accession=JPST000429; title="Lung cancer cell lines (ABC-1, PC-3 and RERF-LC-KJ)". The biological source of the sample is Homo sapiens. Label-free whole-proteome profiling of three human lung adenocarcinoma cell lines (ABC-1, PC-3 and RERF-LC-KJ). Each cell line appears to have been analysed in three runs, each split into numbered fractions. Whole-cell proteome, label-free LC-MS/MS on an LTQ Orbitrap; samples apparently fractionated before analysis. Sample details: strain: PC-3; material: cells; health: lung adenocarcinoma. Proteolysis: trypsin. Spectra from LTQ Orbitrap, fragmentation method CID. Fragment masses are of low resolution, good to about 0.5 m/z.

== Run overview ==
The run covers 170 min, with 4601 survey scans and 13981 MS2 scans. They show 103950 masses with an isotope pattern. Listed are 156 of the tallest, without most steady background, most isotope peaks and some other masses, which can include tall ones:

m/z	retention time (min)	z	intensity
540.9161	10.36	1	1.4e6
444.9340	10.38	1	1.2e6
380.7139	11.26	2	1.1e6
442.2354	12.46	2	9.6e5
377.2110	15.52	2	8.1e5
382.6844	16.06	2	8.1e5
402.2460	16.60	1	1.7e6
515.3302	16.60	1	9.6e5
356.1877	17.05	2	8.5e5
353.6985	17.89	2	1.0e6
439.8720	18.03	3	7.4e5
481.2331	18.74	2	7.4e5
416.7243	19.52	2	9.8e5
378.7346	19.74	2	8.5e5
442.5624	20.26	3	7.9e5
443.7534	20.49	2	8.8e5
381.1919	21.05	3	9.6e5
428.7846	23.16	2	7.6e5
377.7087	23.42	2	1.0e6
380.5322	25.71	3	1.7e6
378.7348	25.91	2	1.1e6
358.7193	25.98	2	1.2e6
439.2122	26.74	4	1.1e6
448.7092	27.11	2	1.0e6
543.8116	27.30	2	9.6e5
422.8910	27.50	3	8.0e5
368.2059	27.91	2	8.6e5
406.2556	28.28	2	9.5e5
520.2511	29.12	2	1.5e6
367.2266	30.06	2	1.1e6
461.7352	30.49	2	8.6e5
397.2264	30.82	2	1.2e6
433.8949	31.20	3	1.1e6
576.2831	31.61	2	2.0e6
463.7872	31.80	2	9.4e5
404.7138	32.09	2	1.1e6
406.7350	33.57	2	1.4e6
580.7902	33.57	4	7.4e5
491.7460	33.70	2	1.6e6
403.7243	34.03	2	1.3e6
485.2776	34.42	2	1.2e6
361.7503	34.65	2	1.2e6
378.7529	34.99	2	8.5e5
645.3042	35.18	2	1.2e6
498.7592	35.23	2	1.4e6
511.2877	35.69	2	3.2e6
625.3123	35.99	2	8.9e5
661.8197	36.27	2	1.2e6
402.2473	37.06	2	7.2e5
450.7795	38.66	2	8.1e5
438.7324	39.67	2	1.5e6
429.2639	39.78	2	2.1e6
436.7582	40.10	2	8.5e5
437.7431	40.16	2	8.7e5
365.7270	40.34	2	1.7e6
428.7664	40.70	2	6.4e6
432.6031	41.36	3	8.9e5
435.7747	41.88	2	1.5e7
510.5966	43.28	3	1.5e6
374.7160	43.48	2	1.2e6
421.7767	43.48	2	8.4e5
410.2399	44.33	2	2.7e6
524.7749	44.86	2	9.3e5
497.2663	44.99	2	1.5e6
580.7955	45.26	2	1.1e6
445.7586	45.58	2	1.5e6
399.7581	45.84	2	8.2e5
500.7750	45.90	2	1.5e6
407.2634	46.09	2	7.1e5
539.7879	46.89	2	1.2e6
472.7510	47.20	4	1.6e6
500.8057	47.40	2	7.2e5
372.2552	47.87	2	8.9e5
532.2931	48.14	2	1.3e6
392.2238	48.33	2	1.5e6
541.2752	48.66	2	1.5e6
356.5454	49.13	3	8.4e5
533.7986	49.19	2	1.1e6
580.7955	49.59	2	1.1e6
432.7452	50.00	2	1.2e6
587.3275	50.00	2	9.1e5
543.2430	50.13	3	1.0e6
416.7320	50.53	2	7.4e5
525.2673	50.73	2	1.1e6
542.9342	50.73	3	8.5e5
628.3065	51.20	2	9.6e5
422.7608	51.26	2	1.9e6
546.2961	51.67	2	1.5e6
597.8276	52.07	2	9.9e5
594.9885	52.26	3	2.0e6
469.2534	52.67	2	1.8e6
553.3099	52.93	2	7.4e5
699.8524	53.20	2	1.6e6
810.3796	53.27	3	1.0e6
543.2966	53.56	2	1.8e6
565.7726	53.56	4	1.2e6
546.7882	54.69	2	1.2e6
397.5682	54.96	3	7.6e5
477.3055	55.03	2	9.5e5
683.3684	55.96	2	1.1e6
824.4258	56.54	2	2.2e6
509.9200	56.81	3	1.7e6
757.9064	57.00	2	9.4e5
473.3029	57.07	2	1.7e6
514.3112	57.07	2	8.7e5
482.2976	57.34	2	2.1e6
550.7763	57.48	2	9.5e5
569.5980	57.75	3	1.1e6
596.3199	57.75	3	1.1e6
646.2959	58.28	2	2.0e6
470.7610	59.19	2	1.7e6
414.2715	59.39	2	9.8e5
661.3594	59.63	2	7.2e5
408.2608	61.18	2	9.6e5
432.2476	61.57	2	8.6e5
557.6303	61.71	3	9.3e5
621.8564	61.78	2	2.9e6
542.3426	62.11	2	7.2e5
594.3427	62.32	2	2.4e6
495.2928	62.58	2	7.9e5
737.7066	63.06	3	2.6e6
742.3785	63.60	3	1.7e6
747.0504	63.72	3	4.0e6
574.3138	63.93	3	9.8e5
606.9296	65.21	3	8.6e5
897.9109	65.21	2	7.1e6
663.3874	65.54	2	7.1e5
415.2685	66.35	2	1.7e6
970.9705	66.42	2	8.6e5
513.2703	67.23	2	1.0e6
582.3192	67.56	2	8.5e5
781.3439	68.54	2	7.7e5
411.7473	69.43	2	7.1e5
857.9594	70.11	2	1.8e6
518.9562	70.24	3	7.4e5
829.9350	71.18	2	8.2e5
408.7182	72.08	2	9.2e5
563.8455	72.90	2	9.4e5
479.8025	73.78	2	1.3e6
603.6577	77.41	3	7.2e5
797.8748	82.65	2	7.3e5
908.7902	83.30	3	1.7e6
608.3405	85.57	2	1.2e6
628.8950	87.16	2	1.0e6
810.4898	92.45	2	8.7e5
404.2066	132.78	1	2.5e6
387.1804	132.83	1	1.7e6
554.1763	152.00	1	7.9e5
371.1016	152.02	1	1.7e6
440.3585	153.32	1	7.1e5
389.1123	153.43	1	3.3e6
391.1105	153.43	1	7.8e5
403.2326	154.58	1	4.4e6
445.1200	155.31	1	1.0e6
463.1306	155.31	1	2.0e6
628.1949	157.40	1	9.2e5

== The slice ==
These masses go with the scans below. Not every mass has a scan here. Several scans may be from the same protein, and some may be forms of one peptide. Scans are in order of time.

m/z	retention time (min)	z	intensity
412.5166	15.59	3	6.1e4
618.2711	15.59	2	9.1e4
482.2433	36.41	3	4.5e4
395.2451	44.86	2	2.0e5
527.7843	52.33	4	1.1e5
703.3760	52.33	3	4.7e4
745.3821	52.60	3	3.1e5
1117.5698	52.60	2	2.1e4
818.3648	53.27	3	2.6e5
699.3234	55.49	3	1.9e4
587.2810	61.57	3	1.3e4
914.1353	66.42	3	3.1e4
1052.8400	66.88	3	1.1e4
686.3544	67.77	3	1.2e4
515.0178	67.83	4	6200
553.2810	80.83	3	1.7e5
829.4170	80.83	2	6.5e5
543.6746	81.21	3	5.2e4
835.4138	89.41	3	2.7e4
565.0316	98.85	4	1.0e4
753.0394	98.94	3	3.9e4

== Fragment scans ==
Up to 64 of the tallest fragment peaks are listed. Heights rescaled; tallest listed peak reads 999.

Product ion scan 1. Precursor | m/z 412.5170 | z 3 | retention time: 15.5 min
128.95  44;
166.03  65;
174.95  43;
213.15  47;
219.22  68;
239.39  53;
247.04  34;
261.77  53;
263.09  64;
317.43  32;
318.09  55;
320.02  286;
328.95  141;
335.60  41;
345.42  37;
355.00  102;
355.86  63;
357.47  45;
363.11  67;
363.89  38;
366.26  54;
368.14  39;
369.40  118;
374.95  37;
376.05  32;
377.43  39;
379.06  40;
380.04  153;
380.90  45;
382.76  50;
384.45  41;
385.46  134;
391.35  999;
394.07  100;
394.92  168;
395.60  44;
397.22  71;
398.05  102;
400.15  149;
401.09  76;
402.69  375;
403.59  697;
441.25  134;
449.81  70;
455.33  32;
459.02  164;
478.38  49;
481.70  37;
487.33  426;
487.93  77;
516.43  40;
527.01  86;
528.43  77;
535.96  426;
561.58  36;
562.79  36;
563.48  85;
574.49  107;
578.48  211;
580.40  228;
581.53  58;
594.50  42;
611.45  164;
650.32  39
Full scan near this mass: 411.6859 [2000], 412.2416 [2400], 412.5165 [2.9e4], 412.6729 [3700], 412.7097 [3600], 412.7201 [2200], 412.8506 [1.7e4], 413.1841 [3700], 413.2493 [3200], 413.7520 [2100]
Fragment ions:
487.33	b9^2
535.96	b10^2
320.02	y3 or b6-18^2
580.40	y5
459.02	b8^2
328.95	b6^2
441.25	b4
355.00	y6^2
527.01	b10-18^2
528.43	b5
581.53	y5 iso1
Likeliest peptide: THSDSKPYGPM[Oxidation]
How sure: 99%

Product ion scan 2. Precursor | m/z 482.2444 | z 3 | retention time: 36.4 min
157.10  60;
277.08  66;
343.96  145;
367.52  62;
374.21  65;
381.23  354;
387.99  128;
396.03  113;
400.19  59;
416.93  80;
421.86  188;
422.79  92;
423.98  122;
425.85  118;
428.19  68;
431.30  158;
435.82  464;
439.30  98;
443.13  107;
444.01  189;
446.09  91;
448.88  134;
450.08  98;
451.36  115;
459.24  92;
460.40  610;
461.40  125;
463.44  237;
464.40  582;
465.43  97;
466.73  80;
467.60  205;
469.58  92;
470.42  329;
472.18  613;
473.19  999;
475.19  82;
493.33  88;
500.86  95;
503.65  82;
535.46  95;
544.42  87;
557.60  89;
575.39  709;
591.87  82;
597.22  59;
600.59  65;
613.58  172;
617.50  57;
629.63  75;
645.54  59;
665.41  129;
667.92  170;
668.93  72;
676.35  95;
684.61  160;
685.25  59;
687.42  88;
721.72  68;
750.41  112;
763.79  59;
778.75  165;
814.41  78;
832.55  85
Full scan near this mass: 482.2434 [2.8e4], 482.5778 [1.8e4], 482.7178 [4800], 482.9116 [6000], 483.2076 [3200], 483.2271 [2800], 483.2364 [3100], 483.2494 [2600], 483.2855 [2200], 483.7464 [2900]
Fragment ions:
814.41	y8-17
Likeliest peptide: WWKLSENGAPEK
How sure: 40%

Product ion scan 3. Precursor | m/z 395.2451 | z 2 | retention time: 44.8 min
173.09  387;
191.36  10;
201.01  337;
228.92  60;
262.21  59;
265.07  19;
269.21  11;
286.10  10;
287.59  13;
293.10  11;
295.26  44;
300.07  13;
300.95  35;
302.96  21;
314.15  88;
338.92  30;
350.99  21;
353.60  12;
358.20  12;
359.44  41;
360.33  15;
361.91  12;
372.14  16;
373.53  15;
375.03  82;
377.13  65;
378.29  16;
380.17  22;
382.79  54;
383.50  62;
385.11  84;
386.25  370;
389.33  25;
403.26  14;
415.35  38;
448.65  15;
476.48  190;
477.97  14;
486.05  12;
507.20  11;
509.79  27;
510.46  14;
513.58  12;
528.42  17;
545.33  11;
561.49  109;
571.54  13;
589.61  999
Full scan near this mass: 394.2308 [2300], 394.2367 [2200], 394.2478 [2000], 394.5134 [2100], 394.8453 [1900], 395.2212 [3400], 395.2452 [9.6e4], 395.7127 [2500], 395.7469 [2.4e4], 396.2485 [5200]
Fragment ions:
589.61	y5
173.09	a2
386.25	prec-18^2
201.01	b2
476.48	y4
314.15	b3
375.03	y3
262.21	y2
295.26	y5^2
415.35	b4
Likeliest peptide: SILTISR
How sure: 55%

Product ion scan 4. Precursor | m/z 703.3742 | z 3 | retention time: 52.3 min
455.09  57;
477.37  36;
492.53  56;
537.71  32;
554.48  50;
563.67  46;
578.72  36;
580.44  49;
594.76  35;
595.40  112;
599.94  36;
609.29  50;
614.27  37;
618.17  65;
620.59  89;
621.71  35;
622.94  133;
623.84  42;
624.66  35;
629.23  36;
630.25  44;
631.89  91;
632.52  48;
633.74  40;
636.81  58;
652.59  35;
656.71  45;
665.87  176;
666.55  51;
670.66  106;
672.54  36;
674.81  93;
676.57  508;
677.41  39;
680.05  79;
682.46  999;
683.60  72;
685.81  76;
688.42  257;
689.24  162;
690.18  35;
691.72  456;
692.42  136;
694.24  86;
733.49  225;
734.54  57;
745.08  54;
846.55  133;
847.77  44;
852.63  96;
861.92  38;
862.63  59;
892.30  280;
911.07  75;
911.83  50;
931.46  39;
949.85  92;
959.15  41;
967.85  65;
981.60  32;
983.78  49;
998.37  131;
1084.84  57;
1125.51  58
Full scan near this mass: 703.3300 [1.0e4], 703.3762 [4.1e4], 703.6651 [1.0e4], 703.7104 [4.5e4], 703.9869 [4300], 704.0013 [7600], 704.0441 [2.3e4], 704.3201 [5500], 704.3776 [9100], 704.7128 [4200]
Fragment ions:
688.42	b12^2
733.49	y6
622.94	b11-18^2
846.55	y7
852.63	b7
631.89	b11^2
620.59	y5
911.07	b16^2
1125.51	b10
734.54	y6 iso1
1084.84	y9
983.78	y8
621.71	y5 iso1
Likeliest peptide: RPIM[Oxidation]SNHTATHILNFALR
How sure: 99%

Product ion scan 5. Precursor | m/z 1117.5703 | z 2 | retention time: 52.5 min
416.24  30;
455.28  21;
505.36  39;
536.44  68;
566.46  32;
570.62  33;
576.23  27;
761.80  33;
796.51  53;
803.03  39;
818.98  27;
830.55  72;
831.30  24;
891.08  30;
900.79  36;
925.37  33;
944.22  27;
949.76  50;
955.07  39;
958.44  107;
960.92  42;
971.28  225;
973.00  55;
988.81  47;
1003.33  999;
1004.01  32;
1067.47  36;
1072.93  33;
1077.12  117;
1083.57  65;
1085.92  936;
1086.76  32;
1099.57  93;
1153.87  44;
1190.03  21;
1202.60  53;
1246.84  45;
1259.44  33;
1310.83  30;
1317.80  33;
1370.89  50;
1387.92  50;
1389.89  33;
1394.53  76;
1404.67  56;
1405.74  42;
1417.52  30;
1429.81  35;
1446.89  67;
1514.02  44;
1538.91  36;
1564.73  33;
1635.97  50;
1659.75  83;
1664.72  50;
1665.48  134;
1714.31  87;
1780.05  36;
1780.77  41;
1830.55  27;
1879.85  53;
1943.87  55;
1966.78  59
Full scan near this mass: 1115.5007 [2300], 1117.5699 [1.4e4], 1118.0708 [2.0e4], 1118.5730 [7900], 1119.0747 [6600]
Fragment ions:
1003.33	y11
971.28	b9-17
1404.67	y16
1943.87	b20
1664.72	y18
1405.74	y16 iso1
1317.80	y15
1417.52	b14
576.23	y6
455.28	b4
Likeliest peptide: TKPQDM[Oxidation]ISAGGESVAGITAISGK
How sure: 99%

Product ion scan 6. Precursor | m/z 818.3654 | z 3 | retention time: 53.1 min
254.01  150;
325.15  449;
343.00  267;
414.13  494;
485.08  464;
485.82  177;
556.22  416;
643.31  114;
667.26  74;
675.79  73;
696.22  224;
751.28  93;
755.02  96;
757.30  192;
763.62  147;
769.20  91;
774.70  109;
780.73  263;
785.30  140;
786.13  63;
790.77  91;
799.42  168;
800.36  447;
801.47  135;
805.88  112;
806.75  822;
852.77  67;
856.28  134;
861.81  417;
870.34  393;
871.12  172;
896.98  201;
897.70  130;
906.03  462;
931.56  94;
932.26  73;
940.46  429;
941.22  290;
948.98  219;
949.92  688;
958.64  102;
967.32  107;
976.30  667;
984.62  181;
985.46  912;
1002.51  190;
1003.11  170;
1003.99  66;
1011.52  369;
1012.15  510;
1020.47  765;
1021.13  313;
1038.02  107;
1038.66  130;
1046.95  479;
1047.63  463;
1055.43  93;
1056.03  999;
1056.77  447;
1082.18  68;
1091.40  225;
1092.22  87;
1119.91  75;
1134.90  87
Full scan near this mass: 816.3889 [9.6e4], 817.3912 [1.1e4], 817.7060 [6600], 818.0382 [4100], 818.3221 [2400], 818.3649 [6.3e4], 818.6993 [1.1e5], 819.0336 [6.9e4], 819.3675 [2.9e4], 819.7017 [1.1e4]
Fragment ions:
1020.47	y8
949.92	b16^2
485.08	y3
861.81	y14^2
556.22	y4
856.28	b14^2
897.70	y15^2
643.31	b5-17
667.26	y5-18
852.77	y14-18^2
Likeliest peptide: MPRQFAPQSLYNMM[Oxidation]GEAYM[Oxidation]R
How sure: 45%
Close rivals: MPRQFAPQSLYNM[Oxidation]MGEAYM[Oxidation]R (40%)

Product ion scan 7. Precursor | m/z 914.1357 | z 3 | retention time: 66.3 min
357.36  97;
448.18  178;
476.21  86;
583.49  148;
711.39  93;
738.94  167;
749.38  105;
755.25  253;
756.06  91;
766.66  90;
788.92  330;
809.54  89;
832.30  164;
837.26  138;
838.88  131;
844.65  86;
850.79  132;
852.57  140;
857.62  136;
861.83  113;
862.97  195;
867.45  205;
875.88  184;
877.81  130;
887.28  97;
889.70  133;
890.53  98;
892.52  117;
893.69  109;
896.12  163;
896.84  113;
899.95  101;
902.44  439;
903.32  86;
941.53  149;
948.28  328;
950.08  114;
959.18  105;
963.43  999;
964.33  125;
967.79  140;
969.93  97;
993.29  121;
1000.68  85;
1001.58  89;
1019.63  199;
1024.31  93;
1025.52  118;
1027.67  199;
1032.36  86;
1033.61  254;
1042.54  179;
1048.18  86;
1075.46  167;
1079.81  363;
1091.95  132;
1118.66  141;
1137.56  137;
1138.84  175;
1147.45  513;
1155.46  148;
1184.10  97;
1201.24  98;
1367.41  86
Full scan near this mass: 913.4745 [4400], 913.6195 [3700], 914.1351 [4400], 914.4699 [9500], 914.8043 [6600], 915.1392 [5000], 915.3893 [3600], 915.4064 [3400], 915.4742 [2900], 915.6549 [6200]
Fragment ions:
1147.45	b21^2
1079.81	y20^2
788.92	b14^2
1033.61	b19^2
448.18	y4
583.49	b5
889.70	y8
1201.24	y22^2
890.53	y8 iso1
Likeliest peptide: LLLQDPGNHLINM[Oxidation]TSSTTLNLSADR
How sure: 90%

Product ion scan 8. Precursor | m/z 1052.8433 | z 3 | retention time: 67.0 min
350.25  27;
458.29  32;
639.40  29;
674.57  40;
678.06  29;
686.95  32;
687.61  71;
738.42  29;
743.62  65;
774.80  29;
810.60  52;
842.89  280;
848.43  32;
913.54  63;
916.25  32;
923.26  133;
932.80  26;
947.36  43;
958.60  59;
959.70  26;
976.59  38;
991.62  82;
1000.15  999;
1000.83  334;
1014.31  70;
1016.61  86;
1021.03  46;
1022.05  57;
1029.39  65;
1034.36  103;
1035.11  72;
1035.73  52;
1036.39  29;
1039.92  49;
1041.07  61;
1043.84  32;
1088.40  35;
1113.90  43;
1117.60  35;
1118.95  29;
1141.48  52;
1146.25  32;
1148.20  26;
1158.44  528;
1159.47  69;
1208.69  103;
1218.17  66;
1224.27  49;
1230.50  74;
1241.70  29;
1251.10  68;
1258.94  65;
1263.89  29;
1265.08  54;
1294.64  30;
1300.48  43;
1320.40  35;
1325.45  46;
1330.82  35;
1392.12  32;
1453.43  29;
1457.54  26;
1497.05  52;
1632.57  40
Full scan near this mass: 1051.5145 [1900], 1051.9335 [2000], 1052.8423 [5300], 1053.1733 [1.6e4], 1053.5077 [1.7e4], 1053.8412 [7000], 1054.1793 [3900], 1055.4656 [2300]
Fragment ions:
1000.15	y18^2
1158.44	b12
842.89	b17^2 or y15^2
923.26	y8
1034.36	y9-18
1208.69	y11
1159.47	b12 iso1
1029.39	b11
1141.48	b12-17
1117.60	b22^2
Likeliest peptide: EEEGLANGSAAEPAM[Oxidation]PNTYGVEPLPQEVLK
How sure: 90%

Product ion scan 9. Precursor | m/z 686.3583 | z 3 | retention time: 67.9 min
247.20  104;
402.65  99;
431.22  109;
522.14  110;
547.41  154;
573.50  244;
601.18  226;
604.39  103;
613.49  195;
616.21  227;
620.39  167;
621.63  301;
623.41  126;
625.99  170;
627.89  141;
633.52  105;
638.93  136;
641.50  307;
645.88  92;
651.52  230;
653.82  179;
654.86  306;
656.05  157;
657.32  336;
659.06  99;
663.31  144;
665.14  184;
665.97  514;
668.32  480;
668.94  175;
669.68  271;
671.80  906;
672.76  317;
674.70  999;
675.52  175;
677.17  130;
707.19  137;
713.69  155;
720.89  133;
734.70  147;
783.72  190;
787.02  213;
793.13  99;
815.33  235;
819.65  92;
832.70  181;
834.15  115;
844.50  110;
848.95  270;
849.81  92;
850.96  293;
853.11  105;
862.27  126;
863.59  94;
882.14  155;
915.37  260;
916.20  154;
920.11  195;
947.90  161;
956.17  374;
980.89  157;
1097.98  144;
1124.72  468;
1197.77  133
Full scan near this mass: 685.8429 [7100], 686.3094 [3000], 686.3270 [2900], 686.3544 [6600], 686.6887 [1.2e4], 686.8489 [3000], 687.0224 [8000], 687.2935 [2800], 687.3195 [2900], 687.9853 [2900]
Fragment ions:
1124.72	y11
956.17	b18^2
621.63	b11^2
669.68	y13^2
915.37	b8-18 or y17^2
573.50	b10^2 or b5
815.33	y8
707.19	b13^2
Likeliest peptide: ARSEEM[Oxidation]GRIVPGLPSGWAK
How sure: 90%

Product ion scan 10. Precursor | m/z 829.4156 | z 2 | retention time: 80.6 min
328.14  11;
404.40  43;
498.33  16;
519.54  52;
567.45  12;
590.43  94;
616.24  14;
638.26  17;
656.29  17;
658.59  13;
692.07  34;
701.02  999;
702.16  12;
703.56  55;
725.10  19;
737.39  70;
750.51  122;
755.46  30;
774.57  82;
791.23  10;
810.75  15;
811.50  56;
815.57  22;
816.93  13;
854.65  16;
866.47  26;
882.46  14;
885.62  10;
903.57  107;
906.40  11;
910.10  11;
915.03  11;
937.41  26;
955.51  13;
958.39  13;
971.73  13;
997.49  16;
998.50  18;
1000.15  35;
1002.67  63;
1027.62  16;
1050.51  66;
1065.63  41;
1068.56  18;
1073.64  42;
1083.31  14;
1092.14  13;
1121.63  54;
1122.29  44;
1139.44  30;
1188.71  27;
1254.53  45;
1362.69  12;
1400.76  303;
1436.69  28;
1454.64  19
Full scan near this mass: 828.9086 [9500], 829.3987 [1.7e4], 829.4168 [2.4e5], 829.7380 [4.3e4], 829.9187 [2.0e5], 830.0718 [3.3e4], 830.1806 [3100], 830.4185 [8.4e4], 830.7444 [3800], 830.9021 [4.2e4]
Fragment ions:
701.02	y14^2
1400.76	y14
750.51	y15^2
903.57	y9
590.43	y6
774.57	y8
737.39	b8-18
1050.51	b11-18
1002.67	y10
703.56	y7
1121.63	b12-18
519.54	y5
1254.53	b13
404.40	y4
1073.64	y11
692.07	y14-18^2
755.46	b8
1436.69	b15-18
1188.71	y12
866.47	b9-18
937.41	b10-18
955.51	b10
Likeliest peptide: GTVPDDAVEALADSLGK
How sure: 99%

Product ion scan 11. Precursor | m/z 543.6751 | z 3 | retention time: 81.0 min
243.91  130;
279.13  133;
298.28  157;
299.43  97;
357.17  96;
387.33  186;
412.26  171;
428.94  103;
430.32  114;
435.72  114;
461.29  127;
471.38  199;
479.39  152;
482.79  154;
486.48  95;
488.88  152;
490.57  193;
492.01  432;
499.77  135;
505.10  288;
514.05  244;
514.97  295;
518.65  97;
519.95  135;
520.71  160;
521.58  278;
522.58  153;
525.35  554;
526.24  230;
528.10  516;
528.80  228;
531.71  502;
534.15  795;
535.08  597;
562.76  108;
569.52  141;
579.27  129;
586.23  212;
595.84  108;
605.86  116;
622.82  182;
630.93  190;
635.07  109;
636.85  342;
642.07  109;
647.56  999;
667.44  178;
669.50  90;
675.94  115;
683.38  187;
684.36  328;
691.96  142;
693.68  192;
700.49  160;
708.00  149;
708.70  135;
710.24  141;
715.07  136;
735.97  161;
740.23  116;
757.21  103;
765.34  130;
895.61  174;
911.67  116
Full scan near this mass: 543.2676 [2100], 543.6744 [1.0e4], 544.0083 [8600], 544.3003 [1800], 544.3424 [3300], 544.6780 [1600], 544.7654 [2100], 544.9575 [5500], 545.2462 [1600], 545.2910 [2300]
Fragment ions: none made
Likeliest peptide: no peptide assigned

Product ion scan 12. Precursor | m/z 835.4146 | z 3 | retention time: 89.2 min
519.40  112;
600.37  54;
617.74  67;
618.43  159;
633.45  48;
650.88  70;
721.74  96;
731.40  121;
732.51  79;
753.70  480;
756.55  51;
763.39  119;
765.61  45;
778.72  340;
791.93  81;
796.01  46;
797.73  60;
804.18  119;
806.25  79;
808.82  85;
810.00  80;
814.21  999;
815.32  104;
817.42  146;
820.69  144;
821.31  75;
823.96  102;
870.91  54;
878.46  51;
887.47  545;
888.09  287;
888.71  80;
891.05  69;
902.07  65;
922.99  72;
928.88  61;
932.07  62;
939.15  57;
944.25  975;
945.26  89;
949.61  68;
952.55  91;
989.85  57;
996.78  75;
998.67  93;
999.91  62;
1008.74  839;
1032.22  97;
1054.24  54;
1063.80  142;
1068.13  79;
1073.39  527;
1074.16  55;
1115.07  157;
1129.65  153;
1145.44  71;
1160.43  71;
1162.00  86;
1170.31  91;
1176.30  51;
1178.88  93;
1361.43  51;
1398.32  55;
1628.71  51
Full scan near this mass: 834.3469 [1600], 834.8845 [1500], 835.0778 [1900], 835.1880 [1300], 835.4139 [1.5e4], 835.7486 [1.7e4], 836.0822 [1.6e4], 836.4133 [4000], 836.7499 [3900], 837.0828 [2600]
Fragment ions:
814.21	y14^2
944.25	y16^2
1008.74	y17^2
887.47	y15^2
1073.39	y18^2
753.70	y19^3
778.72	y13^2
618.43	b5
1129.65	y19^2
731.40	b6
519.40	y13^3
1145.44	b10
949.61	b8
902.07	b16^2
878.46	b7
Likeliest peptide: VFLEELM[Oxidation]APVASIWLSQDM[Oxidation]HR
How sure: 90%

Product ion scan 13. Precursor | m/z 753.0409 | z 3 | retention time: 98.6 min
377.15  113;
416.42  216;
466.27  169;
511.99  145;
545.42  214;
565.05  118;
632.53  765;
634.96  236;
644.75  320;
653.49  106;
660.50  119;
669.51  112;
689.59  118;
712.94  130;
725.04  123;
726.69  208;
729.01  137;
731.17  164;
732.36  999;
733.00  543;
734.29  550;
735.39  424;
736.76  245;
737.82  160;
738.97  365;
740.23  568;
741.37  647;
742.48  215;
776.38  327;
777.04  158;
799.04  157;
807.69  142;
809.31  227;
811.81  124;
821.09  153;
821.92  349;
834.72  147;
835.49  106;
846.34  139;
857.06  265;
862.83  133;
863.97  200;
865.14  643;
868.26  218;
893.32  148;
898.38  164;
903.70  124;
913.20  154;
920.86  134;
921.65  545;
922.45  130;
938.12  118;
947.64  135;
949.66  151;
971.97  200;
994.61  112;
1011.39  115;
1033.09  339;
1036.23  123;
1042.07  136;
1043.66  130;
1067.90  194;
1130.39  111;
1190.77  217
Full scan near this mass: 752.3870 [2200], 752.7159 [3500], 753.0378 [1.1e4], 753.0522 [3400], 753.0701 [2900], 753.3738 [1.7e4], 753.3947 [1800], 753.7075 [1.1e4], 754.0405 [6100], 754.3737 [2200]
Fragment ions:
741.37	y12^2
734.29	b13^2
1033.09	b18-18^2
857.06	b15^2
1190.77	b11
545.42	y4
1042.07	b18^2 or y18-18^2
725.04	b13-18^2
660.50	y5 or b12^2
Likeliest peptide: RMLSSSDAITQEFMDLRTR
How sure: 90%

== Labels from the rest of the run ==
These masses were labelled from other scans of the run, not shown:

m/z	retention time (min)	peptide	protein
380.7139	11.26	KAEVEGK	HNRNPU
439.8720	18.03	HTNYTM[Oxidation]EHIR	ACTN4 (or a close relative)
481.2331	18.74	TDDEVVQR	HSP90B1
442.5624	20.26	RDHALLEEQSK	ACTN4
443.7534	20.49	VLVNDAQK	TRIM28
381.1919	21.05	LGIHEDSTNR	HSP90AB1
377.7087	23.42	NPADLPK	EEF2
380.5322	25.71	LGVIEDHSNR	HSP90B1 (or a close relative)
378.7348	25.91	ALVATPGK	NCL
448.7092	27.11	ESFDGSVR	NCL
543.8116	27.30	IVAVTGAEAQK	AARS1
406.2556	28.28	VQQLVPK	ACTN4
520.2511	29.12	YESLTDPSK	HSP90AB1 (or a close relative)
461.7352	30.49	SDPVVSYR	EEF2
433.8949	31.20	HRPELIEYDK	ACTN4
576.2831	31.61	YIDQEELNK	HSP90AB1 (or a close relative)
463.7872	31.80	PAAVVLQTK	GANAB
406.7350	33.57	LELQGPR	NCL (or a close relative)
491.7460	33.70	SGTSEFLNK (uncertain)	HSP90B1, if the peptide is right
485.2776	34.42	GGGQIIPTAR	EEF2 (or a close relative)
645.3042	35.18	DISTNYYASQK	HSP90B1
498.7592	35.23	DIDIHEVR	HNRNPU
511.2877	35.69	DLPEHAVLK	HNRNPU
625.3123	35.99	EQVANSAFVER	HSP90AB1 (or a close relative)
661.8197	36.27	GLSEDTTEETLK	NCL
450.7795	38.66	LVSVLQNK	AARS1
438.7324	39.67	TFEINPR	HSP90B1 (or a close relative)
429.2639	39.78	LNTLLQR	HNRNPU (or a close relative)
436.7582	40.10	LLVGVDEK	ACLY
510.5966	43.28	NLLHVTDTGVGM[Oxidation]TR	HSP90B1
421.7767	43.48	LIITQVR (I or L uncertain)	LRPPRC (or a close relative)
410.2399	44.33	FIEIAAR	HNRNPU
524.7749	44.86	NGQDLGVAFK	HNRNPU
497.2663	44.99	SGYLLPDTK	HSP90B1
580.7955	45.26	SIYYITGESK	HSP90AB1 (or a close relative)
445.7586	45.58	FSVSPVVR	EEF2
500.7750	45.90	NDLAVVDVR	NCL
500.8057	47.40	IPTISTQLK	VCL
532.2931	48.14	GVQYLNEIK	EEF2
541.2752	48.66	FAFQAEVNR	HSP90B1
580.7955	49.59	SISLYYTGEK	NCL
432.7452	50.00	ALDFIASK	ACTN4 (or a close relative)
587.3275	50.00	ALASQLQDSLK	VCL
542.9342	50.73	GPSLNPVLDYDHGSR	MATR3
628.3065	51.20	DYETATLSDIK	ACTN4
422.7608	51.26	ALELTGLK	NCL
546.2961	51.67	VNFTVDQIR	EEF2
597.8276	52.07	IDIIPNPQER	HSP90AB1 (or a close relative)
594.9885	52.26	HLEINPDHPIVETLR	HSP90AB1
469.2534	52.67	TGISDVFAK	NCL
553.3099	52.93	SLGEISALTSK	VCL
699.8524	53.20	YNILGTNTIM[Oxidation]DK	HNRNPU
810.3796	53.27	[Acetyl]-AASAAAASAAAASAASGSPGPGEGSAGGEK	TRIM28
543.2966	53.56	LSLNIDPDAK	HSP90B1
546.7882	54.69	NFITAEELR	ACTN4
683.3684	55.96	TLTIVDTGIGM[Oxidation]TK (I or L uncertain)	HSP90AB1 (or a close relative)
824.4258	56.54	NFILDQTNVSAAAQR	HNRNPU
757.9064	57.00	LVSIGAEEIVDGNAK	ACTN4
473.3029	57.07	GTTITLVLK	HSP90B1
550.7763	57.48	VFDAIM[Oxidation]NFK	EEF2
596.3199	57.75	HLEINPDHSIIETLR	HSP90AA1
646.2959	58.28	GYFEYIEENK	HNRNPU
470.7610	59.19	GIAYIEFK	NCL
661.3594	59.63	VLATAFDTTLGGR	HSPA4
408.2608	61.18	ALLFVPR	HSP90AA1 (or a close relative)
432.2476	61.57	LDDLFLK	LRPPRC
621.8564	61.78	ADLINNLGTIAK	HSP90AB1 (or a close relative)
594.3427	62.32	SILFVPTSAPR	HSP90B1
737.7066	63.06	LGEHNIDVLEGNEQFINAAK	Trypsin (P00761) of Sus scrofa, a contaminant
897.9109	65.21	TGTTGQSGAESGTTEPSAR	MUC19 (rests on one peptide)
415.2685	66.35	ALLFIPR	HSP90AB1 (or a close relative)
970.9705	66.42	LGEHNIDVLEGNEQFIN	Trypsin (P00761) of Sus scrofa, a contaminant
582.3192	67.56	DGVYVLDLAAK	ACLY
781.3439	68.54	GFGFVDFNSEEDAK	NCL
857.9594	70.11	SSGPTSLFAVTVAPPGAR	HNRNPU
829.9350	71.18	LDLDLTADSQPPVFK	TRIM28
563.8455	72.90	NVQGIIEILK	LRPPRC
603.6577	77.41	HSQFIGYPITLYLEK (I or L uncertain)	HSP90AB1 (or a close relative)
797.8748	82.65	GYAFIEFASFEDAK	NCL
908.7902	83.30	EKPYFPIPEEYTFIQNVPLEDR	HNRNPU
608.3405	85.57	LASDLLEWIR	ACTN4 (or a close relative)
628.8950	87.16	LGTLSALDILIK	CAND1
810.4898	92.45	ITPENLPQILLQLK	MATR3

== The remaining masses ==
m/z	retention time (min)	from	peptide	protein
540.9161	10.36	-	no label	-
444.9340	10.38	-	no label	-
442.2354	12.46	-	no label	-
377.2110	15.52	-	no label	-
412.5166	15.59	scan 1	THSDSKPYGPM[Oxidation]	GANAB
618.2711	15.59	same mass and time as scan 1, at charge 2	THSDSKPYGPM[Oxidation]	GANAB
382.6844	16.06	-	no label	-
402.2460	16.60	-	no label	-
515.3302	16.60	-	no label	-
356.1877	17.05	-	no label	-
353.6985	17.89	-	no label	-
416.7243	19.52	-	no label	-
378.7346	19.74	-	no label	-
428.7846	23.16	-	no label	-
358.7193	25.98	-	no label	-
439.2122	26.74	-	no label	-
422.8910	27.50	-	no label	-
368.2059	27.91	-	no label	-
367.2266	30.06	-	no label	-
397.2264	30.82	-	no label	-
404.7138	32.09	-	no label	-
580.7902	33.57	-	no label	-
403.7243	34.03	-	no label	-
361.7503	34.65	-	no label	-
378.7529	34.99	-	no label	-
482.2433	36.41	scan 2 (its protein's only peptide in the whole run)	WWKLSENGAPEK (only a guess)	HAPLN3, if the peptide is right (rests on one peptide)
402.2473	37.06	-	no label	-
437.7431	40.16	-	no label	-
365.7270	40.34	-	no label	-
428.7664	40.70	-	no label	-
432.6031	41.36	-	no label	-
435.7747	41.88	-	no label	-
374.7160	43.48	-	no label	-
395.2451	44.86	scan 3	SILTISR (uncertain)	MARS1, if the peptide is right
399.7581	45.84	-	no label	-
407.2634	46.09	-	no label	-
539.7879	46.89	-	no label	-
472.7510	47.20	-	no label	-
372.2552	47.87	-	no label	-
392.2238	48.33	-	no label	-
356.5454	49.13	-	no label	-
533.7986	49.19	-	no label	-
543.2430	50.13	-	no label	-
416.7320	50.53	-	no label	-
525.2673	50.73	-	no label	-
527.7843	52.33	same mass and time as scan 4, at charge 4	RPIM[Oxidation]SNHTATHILNFALR	AARS1
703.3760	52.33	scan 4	RPIM[Oxidation]SNHTATHILNFALR	AARS1
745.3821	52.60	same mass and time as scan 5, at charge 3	TKPQDM[Oxidation]ISAGGESVAGITAISGK	CAST
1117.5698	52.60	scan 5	TKPQDM[Oxidation]ISAGGESVAGITAISGK	CAST
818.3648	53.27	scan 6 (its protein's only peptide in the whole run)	MPRQFAPQSLYNMM[Oxidation]GEAYM[Oxidation]R (site uncertain)	TMTC2 (rests on one peptide)
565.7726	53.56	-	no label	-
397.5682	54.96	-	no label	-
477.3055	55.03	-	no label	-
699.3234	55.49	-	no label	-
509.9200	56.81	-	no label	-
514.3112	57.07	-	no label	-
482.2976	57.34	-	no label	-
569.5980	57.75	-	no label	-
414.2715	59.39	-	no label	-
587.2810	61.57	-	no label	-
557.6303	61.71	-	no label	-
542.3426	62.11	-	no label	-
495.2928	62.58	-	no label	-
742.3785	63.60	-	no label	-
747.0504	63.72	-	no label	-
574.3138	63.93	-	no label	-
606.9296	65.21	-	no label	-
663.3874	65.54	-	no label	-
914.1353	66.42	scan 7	LLLQDPGNHLINM[Oxidation]TSSTTLNLSADR	UBE4A
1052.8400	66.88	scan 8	EEEGLANGSAAEPAM[Oxidation]PNTYGVEPLPQEVLK	MCM2
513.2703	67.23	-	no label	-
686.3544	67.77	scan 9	ARSEEM[Oxidation]GRIVPGLPSGWAK	USP8
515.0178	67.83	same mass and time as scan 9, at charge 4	ARSEEM[Oxidation]GRIVPGLPSGWAK	USP8
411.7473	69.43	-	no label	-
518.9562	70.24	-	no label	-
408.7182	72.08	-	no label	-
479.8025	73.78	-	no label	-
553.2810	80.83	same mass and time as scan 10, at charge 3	GTVPDDAVEALADSLGK	CAST
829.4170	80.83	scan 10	GTVPDDAVEALADSLGK	CAST
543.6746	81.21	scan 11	no label	-
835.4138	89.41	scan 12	VFLEELM[Oxidation]APVASIWLSQDM[Oxidation]HR	XPO5
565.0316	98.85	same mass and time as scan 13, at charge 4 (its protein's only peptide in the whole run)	RMLSSSDAITQEFMDLRTR	MACF1 (rests on one peptide)
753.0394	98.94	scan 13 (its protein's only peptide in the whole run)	RMLSSSDAITQEFMDLRTR	MACF1 (rests on one peptide)
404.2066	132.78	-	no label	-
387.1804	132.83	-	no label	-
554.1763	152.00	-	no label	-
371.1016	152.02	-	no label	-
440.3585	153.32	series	probably a PEG-type polymer or detergent, one of a series 44.026 Da apart in neutral mass	-
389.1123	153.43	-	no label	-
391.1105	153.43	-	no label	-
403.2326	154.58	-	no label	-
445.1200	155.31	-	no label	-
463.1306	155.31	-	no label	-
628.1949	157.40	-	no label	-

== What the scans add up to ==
- Scans 5 and 10: 2 peptides of Calpastatin (CAST, P20810). These scans cover residues 101-123 and 427-443 of its 708 residues.